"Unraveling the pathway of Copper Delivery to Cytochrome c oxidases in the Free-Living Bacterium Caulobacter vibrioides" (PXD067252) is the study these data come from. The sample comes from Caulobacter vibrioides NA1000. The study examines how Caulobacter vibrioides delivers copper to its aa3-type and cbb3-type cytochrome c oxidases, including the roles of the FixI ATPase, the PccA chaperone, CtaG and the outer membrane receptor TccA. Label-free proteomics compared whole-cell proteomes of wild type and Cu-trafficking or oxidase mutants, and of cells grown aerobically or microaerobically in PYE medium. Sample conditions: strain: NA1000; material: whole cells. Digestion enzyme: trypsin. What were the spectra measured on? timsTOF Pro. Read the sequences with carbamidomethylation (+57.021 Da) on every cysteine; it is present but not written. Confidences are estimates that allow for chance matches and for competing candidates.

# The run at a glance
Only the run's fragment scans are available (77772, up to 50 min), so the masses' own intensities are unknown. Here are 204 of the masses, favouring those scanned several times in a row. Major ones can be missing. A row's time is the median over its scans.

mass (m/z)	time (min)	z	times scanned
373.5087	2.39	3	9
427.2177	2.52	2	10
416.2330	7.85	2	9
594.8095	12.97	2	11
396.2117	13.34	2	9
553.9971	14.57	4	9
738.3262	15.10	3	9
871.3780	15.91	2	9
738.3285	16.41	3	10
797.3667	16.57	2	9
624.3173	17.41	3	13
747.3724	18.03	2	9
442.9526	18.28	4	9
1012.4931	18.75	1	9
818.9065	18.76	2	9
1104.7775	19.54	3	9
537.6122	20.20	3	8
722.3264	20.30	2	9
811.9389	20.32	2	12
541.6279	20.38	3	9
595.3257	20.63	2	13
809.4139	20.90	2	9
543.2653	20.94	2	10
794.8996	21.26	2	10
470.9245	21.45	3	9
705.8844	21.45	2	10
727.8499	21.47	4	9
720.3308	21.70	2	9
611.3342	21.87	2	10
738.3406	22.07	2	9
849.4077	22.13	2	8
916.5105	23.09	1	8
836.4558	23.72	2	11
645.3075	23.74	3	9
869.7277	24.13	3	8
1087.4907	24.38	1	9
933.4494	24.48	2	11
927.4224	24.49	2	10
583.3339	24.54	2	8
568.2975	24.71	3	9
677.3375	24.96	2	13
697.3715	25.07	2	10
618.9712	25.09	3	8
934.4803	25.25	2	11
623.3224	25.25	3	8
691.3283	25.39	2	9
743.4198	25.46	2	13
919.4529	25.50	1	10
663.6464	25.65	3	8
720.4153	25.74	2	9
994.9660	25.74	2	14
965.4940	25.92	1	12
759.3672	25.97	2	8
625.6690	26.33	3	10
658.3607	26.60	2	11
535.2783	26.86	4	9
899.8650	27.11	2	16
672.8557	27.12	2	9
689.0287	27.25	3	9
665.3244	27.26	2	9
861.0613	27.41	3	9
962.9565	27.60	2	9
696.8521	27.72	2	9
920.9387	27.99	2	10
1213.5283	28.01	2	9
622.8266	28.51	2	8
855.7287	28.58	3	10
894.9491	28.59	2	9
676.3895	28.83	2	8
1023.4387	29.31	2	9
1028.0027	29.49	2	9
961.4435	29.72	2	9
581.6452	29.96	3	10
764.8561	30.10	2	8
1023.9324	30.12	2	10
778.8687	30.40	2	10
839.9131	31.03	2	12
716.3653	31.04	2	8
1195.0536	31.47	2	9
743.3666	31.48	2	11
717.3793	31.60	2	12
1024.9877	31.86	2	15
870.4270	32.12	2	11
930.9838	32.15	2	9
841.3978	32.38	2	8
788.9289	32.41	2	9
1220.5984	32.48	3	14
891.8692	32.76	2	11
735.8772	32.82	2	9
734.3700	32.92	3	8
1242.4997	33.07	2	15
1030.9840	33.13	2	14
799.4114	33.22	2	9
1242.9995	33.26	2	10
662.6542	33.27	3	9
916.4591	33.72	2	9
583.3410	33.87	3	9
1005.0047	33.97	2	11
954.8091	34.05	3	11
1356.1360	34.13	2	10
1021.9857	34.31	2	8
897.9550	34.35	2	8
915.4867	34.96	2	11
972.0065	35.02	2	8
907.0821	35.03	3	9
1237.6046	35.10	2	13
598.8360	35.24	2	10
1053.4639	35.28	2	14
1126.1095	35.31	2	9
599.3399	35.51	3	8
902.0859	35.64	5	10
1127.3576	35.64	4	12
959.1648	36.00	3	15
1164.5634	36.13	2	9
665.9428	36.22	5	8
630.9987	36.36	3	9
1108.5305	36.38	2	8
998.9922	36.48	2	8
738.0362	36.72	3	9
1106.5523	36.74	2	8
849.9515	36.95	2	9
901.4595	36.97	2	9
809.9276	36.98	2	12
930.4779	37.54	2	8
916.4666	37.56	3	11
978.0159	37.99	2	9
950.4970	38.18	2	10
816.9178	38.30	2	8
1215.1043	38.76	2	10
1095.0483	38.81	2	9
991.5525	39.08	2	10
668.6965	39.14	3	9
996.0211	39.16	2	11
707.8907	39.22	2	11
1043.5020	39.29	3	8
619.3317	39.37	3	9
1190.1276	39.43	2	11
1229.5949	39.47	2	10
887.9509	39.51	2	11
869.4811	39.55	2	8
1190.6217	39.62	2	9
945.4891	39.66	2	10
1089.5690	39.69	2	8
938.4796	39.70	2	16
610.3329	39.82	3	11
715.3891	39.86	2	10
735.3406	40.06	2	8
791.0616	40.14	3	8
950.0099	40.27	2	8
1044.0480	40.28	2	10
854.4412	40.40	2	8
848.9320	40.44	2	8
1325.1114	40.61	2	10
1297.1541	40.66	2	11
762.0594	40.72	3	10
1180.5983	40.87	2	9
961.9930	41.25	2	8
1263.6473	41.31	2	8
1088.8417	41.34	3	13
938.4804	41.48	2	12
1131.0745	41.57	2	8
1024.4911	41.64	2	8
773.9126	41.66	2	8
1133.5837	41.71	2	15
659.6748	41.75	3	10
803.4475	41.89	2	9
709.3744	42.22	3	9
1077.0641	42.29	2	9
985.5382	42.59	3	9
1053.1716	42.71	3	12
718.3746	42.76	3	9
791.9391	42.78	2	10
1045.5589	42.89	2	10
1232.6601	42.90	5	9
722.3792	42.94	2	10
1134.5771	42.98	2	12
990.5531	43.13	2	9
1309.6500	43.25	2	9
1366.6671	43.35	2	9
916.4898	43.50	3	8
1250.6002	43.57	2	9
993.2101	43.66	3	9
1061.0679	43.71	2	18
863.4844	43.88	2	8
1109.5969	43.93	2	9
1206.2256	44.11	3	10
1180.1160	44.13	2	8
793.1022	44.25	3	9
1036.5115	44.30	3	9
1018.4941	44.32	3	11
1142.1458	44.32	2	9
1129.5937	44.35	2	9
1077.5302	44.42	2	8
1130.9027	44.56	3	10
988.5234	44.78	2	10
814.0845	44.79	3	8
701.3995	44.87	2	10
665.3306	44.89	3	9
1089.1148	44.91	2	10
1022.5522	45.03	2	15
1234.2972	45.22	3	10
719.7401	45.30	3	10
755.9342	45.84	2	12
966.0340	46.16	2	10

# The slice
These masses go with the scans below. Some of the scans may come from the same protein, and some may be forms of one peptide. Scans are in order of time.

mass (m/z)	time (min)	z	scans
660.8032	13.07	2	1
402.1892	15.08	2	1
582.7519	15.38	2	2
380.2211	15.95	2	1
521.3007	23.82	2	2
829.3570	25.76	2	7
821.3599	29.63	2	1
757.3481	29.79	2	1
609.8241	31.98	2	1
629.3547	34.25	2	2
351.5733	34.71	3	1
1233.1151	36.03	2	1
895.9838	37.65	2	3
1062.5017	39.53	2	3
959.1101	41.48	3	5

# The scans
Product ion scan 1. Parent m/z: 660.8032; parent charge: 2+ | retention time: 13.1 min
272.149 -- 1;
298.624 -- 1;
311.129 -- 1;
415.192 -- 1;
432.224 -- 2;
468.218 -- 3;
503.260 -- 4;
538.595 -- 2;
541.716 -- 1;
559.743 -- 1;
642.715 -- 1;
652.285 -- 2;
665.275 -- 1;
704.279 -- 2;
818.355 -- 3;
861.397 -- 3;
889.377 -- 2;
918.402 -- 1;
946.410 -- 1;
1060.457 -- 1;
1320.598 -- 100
Assignments: 432.224: y5, 503.260: y6 +A, 818.355: b7, 946.410: b9 +AG, 1060.457: b11 +GG, 415.192: y5-NH3, 652.285: precursor-NH3^2, 1320.598: precursor
Peptide matches:
1. RDDCTGLAGGGNK | 0.90

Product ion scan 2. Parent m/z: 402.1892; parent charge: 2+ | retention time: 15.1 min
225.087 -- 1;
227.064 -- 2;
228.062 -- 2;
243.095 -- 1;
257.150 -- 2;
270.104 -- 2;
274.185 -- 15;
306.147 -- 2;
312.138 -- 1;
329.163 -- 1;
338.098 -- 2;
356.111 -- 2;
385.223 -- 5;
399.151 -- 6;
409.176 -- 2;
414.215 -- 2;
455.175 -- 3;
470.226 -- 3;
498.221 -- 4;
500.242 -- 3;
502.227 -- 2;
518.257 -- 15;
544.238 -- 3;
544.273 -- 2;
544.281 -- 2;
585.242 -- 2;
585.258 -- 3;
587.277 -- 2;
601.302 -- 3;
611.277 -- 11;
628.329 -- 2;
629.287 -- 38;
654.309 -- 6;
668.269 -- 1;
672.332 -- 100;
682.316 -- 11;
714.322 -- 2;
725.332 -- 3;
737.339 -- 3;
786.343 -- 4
Assignments: 274.185: y2 +VR, 518.257: y4 +DE, 601.302: y5 +T[Dehydrated], 672.332: y6 +A, 385.223: y3-H2O, 500.242: y4-H2O, 654.309: y6-H2O, 399.151: int(AT[Dehydrated]DE)
Peptide matches:
1. MAT[Dehydrated]DEVR | 0.85

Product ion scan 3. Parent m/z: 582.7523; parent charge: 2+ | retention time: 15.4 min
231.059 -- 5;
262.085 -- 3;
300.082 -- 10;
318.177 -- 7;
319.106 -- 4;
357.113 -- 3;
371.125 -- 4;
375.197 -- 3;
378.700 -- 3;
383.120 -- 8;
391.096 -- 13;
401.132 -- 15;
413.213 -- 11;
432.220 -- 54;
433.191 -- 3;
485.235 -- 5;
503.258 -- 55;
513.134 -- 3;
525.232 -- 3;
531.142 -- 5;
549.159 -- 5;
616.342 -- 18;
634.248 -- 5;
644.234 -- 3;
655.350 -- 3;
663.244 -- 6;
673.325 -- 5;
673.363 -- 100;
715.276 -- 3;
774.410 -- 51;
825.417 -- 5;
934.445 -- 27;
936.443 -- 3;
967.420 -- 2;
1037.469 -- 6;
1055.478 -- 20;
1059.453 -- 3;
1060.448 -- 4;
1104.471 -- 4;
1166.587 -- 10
Assignments: 318.177: y3 +GNK, 375.197: y4 +G, 432.220: y5 +G, 503.258: y6 +A, 616.342: y7 +L, 673.363: y8 +G, 774.410: y9 +T, 934.445: y10 +C, 525.232: y11^2 +D, 231.059: b2 +DD, 391.096: b3 +C, 549.159: b5 +TG, 378.700: y9-H2O^2, 644.234: b6-H2O, 715.276: b7-H2O, 262.085: int(CT), 319.106: int(CTG)
Peptide matches:
1. DDCTGLAGGGNK | 0.99

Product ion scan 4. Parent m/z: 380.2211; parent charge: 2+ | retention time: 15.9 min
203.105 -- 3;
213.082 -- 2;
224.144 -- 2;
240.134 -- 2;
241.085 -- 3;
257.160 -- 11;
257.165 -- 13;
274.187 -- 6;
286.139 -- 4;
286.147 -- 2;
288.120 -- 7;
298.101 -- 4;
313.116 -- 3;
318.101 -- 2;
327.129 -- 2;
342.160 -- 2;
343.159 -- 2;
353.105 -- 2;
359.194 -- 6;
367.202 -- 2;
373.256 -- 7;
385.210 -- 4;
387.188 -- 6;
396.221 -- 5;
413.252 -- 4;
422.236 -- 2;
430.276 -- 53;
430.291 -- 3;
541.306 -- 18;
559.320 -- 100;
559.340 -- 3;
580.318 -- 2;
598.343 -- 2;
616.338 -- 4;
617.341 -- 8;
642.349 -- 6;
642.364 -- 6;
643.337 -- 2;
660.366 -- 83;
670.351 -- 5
Assignments: 274.187: y2 +VR, 373.256: y3 +V, 430.276: y4 +G, 559.320: y5 +E, 660.366: y6 +T, 387.188: b4, 257.160: y2-NH3, 413.252: y4-NH3, 541.306: y5-H2O, 643.337: y6-NH3, 359.194: a4, 286.139: int(EGV), 288.120: int(TEG), 385.210: int(EGVV)
Peptide matches:
1. VTEGVVR | 0.99

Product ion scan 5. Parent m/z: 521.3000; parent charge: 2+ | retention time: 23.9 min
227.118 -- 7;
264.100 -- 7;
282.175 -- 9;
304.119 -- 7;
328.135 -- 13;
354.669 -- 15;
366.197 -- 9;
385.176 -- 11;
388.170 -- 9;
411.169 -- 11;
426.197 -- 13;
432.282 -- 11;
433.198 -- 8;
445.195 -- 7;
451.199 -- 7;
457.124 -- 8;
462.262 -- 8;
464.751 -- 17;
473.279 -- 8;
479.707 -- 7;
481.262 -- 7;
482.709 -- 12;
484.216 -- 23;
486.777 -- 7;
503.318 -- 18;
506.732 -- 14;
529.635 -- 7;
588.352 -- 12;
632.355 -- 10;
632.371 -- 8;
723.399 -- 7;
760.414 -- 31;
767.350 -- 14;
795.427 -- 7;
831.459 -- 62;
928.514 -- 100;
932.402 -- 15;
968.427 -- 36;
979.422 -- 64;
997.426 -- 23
Assignments: 432.282: y4, 503.318: y5 +A, 632.355: y6 +E, 760.414: y7 +Q, 831.459: y8 +A, 928.514: y9 +P, 464.751: y9^2, 723.399: b7, 426.197: int(PAQE)
Peptide matches:
1. LPAQEALATK | 0.99

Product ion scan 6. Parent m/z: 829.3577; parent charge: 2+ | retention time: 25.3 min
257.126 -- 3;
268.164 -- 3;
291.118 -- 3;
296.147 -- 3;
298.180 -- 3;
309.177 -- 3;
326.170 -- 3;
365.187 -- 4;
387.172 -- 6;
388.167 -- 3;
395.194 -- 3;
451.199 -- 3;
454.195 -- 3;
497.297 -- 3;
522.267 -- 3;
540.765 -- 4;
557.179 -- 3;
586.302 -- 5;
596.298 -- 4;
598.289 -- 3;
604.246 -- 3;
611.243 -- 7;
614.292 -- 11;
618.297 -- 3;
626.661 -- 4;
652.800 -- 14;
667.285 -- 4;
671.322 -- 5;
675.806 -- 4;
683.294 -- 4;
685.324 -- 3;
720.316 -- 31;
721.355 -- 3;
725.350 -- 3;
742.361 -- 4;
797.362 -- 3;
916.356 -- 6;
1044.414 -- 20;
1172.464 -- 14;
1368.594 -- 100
Assignments: 365.187: y3 +M[Oxidation]AK, 611.243: y5 +DM, 916.356: y8 +SM[Oxidation]A, 1044.414: y10 +GA, 1172.464: y12 +GA, 1368.594: y14 +PV, 720.316: y15^2 +A, 387.172: b4, 614.292: b7 +VGA, 671.322: b8 +G, 742.361: b9 +A, 675.806: y14-H2O^2, 596.298: b7-H2O, 586.302: a7, 257.126: int(GAGA), 268.164: int(APV)
Peptide matches:
1. SMAPVGAGASM[Oxidation]ADMM[Oxidation]AK | 0.80
2. SMAPVGAGASM[Oxidation]ADM[Oxidation]MAK | 0.10
3. SMAPVGAGASMADM[Oxidation]M[Oxidation]AK | 0.10

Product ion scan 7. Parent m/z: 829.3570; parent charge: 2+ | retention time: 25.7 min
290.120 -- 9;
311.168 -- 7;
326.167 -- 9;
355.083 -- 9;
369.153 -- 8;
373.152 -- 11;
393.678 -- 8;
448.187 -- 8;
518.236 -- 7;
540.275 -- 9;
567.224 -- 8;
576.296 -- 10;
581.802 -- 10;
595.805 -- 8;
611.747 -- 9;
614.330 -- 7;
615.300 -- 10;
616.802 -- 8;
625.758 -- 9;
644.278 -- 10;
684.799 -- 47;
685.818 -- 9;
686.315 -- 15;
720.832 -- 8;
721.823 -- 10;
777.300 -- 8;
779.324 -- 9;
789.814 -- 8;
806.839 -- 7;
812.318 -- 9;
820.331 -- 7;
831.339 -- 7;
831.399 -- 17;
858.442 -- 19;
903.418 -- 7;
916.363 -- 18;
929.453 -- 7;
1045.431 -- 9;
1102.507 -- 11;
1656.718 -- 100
Assignments: 916.363: y8, 684.799: y14^2, 290.120: b3 +SMA, 369.153: b4-H2O
Peptide matches:
1. SMAPVGAGASM[Oxidation]ADM[Oxidation]MAK | 0.25
2. SMAPVGAGASM[Oxidation]ADMM[Oxidation]AK | 0.20
3. SMAPVGAGASMADM[Oxidation]M[Oxidation]AK | 0.15

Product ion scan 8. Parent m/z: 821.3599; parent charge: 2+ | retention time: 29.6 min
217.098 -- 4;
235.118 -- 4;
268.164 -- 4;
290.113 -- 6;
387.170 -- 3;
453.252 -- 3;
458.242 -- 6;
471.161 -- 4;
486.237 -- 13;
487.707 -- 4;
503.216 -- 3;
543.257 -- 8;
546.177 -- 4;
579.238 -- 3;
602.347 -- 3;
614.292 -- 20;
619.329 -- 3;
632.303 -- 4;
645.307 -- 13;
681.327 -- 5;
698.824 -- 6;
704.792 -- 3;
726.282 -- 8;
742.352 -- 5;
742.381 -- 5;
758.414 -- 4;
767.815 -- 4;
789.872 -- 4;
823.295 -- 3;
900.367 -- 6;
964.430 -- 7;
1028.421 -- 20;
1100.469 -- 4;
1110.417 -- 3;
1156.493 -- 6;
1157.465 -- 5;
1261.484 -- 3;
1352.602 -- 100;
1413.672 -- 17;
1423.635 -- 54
Assignments: 900.367: y8, 1028.421: y10 +GA, 1156.493: y12 +GA, 1352.602: y14 +PV, 1423.635: y15 +A, 290.113: b3 +SMA, 387.170: b4 +P, 486.237: b5 +V, 543.257: b6 +G, 614.292: b7 +A, 742.352: b9 +GA, 458.242: a5, 268.164: int(APV)
Peptide matches:
1. SMAPVGAGASMADMM[Oxidation]AK | 0.35
2. SMAPVGAGASMADM[Oxidation]MAK | 0.30
3. SMAPVGAGASM[Oxidation]ADMMAK | 0.25

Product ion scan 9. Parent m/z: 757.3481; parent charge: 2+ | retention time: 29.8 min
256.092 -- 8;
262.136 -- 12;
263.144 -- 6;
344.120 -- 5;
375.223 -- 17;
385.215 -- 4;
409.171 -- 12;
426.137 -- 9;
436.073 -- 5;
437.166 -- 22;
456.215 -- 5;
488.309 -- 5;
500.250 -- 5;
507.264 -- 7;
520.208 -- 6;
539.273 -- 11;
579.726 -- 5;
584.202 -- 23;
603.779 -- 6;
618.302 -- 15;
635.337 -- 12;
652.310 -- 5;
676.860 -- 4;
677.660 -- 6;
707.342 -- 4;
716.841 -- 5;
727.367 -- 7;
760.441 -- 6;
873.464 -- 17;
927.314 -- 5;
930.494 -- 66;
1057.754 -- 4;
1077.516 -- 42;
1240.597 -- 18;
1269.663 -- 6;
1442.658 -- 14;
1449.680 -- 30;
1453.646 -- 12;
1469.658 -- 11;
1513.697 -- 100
Assignments: 262.136: y2 +DK, 375.223: y3 +L, 488.309: y4 +L, 873.464: y8, 930.494: y9 +G, 1077.516: y10 +M[Oxidation], 539.273: y10^2, 1240.597: y11 +Y, 1442.658: y13 +SD, 437.166: b4, 584.202: b5 +M[Oxidation], 927.314: b9, 507.264: y10-CH4SO^2, 256.092: b3-H2O, 409.171: a4, 344.120: int(GN[Deamidated]GN)
Peptide matches:
1. ASDYM[Oxidation]GN[Deamidated]GNVLLDK | 0.70
2. ASDYM[Oxidation]GNGN[Deamidated]VLLDK | 0.25

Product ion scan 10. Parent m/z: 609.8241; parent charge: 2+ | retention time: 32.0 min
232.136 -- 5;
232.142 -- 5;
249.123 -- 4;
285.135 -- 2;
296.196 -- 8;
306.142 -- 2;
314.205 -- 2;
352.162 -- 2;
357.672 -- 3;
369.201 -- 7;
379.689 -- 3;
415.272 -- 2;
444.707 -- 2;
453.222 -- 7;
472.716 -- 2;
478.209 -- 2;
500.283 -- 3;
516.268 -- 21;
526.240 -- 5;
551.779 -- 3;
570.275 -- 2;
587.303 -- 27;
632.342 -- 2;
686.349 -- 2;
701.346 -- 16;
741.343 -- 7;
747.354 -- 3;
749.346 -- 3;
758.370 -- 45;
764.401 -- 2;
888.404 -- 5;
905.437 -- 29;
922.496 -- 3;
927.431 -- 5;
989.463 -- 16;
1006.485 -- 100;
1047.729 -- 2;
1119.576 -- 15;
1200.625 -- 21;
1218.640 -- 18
Assignments: 232.142: y2 +GR, 369.201: y3 +H, 516.268: y4 +F, 587.303: y5 +A, 701.346: y6 +N, 758.370: y7 +G, 379.689: y7^2, 905.437: y8 +F, 453.222: y8^2, 1006.485: y9 +T, 1119.576: y10 +L, 314.205: b3 +VLT, 632.342: b6 +FGN, 570.275: y5-NH3, 741.343: y7-NH3, 888.404: y8-NH3, 444.707: y8-NH3^2, 989.463: y9-NH3, 551.779: y10-NH3^2, 296.196: b3-H2O, 500.283: b5-H2O, 686.349: b7-NH3, 1218.640: precursor, 249.123: int(TF), 285.135: int(FH)
Peptide matches:
1. VLTFGNAFHGR | 0.99

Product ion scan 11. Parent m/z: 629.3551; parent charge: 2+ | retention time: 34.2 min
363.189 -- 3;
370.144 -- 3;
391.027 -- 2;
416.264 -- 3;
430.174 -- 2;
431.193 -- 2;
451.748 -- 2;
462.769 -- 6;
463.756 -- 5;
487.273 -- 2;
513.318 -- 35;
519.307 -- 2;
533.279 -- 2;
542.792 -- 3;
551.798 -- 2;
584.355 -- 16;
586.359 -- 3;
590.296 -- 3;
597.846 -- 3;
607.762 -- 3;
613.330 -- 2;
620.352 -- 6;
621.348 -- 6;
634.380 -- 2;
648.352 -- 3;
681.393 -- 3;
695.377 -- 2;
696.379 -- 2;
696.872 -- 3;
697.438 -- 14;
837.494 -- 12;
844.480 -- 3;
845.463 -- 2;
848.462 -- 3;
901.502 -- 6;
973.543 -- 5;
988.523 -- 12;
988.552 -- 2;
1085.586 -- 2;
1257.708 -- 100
Assignments: 416.264: y3 +IQR, 513.318: y4 +P, 584.355: y5 +A, 697.438: y6 +L, 844.480: y7 +M[Oxidation], 901.502: y8 +G, 988.523: y9 +S, 837.494: y8-CH4SO, 542.792: y10-NH3^2, 681.393: b8-CH4SO, 620.352: precursor-H2O^2, 1257.708: precursor
Peptide matches:
1. GVLSGM[Oxidation]LAPIQR | 0.99

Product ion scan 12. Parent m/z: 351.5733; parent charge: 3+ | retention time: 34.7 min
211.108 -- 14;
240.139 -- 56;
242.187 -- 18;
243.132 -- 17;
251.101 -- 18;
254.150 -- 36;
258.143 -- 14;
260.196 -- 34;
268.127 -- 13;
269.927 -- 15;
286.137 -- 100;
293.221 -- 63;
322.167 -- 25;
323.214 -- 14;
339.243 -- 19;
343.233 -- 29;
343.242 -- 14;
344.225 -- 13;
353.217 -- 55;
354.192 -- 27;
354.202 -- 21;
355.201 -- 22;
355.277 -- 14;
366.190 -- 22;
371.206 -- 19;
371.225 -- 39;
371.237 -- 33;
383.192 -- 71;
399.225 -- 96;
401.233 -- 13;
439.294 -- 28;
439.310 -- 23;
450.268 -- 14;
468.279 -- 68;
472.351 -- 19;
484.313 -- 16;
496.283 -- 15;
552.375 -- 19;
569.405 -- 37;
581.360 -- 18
Assignments: 260.196: y2 +IK, 472.351: y4 +LV, 569.405: y5 +P, 242.187: b2 +LK, 371.225: b3 +E, 484.313: b4 +L, 581.360: b5 +P, 552.375: y5-NH3, 353.217: b3-H2O, 354.202: b3-NH3, 343.233: a3, 468.279: int(KELP)
Peptide matches:
1. LKELPLVIK | 0.98

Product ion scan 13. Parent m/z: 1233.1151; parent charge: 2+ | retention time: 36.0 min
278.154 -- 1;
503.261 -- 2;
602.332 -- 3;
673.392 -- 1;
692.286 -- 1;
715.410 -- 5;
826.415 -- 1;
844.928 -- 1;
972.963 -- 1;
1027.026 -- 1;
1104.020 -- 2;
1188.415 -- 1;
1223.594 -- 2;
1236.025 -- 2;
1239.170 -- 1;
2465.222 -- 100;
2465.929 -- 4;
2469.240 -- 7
Assignments: 503.261: b5, 602.332: b6 +V, 715.410: b7 +I, 2465.222: precursor
Peptide matches:
1. GGKPYVIPGGGSNTVGALGYVDCAR | 0.60

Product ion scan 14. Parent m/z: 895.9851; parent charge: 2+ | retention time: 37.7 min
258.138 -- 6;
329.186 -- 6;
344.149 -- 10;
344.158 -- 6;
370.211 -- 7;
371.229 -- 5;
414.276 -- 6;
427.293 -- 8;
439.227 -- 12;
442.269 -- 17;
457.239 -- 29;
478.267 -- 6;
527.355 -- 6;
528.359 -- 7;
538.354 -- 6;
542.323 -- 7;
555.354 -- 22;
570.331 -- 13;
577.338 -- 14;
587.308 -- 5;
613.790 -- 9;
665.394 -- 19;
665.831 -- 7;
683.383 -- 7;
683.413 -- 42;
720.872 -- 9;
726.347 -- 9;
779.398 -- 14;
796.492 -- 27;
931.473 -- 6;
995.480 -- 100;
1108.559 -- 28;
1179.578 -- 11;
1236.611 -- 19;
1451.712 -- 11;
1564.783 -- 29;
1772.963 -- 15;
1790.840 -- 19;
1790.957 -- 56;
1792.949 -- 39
Assignments: 478.267: y4, 577.338: y5 +V, 779.398: y7 +SD, 995.480: y9 +SE, 1108.559: y10 +I, 1179.578: y11 +A, 1236.611: y12 +G, 1451.712: y15 +SGA, 726.347: y15^2, 1564.783: y16 +L, 427.293: b4, 555.354: b6 +GA, 683.413: b8 +GA, 796.492: b9 +I, 931.473: y9-CH4SO, 665.394: b8-H2O, 527.355: a6, 1790.957: precursor, 371.229: int(ILSG)
Peptide matches:
1. IILSGAGAISESDVM[Oxidation]LAK | 0.99

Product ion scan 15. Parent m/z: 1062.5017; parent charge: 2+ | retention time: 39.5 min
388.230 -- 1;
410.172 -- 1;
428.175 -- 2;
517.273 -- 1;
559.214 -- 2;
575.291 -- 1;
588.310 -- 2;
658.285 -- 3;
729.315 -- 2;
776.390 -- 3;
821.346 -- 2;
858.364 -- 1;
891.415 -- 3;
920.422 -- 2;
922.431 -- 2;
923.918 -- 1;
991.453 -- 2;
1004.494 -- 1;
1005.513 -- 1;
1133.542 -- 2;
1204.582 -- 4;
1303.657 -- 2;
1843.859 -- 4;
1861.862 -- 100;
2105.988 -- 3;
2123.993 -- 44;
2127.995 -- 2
Assignments: 388.230: y3 +NVR, 517.273: y4 +E, 588.310: y5 +A, 776.390: y7 +ST, 891.415: y8 +D, 1004.494: y9 +L, 1133.542: y10 +E, 1204.582: y11 +A, 1303.657: y12 +V, 1861.862: y18, 821.346: b8, 920.422: b9 +V, 991.453: b10 +A, 1843.859: y18-H2O, 922.431: y18-H2O^2, 2123.993: precursor, 428.175: int(PGGTD), 559.214: int(PGGTDM)
Peptide matches:
1. YVPGGTDMVAELDSTAENVR | 0.99

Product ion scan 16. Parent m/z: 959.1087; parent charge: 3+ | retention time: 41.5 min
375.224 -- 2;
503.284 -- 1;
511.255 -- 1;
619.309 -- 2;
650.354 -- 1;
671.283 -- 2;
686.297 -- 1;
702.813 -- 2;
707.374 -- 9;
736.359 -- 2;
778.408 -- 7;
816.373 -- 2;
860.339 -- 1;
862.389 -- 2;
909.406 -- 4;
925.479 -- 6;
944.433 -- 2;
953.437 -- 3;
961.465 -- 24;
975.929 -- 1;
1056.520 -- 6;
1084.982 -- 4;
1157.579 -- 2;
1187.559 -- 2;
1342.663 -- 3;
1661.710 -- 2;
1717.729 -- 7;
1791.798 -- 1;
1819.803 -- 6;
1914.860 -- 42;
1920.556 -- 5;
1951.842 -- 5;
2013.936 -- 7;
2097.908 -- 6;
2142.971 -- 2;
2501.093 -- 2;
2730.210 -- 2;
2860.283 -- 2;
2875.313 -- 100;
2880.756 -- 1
Assignments: 375.224: y3 +DIK, 503.284: y4 +Q, 650.354: y5 +F, 707.374: y6 +G, 778.408: y7 +A, 925.479: y8 +F, 1056.520: y9 +M, 1187.559: y10 +M, 702.813: y12^2 +CG, 1661.710: y14 +QE, 909.406: y16^2 +VG, 1914.860: y17 +P, 2013.936: y18 +V, 2142.971: y19 +E, 619.309: b5, 862.389: b7 +NE, 961.465: b8 +V, 1157.579: b10 +PV, 1342.663: b12 +GQ, 736.359: b13^2 +E, 816.373: b14^2 +C, 1819.803: b16 +GM, 975.929: b17^2 +M, 2097.908: b18 +F, 1084.982: b19^2 +A, 2501.093: b22 +GFQ, 944.433: b8-NH3, 1791.798: a16, 953.437: precursor-NH3^3, 2875.313: precursor, 511.255: int(PVGQE), 671.283: int(PVGQEC)
Peptide matches:
1. FKDEVNEVPVGQECGMMFAGFQDIK | 0.99

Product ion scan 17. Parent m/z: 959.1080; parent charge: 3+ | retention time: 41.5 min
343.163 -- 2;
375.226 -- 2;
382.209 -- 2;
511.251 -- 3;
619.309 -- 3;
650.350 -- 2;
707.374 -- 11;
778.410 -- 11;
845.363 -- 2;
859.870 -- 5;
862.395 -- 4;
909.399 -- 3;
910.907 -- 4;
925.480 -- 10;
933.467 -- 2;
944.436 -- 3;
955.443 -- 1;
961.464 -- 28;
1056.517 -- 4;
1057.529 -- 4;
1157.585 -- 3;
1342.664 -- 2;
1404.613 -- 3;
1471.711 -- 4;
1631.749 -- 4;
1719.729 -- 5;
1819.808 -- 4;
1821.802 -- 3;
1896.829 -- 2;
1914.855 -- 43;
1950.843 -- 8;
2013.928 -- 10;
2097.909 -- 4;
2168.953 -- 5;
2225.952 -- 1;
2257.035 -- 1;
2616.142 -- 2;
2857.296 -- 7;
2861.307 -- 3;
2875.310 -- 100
Same precursor as scan 16 and at about the same time. The peaks in common include that scan's y5, y6, y7, y8, y9, y16^2, y17 and y18.
Assignments: 375.226: y3 +DIK, 650.350: y5 +FQ, 707.374: y6 +G, 778.410: y7 +A, 925.480: y8 +F, 1056.517: y9 +M, 1404.613: y12 +CGM, 859.870: y15^2 +GQE, 909.399: y16^2 +V, 1914.855: y17 +P, 2013.928: y18 +V, 619.309: b5, 862.395: b7 +NE, 961.464: b8 +V, 1157.585: b10 +PV, 1342.664: b12 +GQ, 1471.711: b13 +E, 1631.749: b14 +C, 1819.808: b16 +GM, 1950.843: b17 +M, 2097.909: b18 +F, 2168.953: b19 +A, 2225.952: b20 +G, 2616.142: b23 +FQD, 845.363: b7-NH3, 944.436: b8-NH3, 933.467: a8, 2875.310: precursor, 343.163: int(EVN), 382.209: int(PVGQ), 511.251: int(PVGQE), 1057.529: y9 isotope
Peptide matches:
1. FKDEVNEVPVGQECGMMFAGFQDIK | 0.99

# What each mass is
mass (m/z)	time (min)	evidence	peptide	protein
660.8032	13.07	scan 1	RDDCTGLAGGGNK	D-cysteine desulfhydrase (A0A0H3CB47)
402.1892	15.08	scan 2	MAT[Dehydrated]DEVR	infB
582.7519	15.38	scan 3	DDCTGLAGGGNK	D-cysteine desulfhydrase (A0A0H3CB47)
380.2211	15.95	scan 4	VTEGVVR	infB
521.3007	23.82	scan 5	LPAQEALATK	argD1
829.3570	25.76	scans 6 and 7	SMAPVGAGASM[Oxidation]ADMM[Oxidation]AK (site uncertain)	infB
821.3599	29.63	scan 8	SMAPVGAGASMADMM[Oxidation]AK (site uncertain)	infB
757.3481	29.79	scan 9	ASDYM[Oxidation]GN[Deamidated]GNVLLDK (site uncertain)	D-cysteine desulfhydrase (A0A0H3CB47)
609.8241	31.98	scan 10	VLTFGNAFHGR	argD1
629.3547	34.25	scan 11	GVLSGM[Oxidation]LAPIQR	infB
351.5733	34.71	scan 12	LKELPLVIK	infB
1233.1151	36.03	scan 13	GGKPYVIPGGGSNTVGALGYVDCAR (uncertain)	D-cysteine desulfhydrase (A0A0H3CB47), if the peptide is right
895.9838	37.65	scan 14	IILSGAGAISESDVM[Oxidation]LAK	infB
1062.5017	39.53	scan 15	YVPGGTDMVAELDSTAENVR	D-cysteine desulfhydrase (A0A0H3CB47)
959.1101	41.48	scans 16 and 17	FKDEVNEVPVGQECGMMFAGFQDIK	infB

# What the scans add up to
- Scans 1, 3, 9 and 15: 4 peptides of D-cysteine desulfhydrase (CCNA_02112, A0A0H3CB47). These scans cover residues 36-48, 104-117 and 125-144 of its 333 residues. Scan 13 may belong here too.
- Scans 2, 4, 6, 8, 11, 12, 14, 16 and 17: 7 peptides of Translation initiation factor IF-2 (infB, Q9AC25). These scans cover residues 782-798, 804-812, 829-835, 838-855, 898-909, 935-941 and 967-991 of its 1009 residues. Scan 7 may belong here too.
- Scans 5 and 10: 2 peptides of Acetylornithine aminotransferase 1 (argD1, Q9AAL3). These scans cover residues 70-79 and 121-131 of its 392 residues.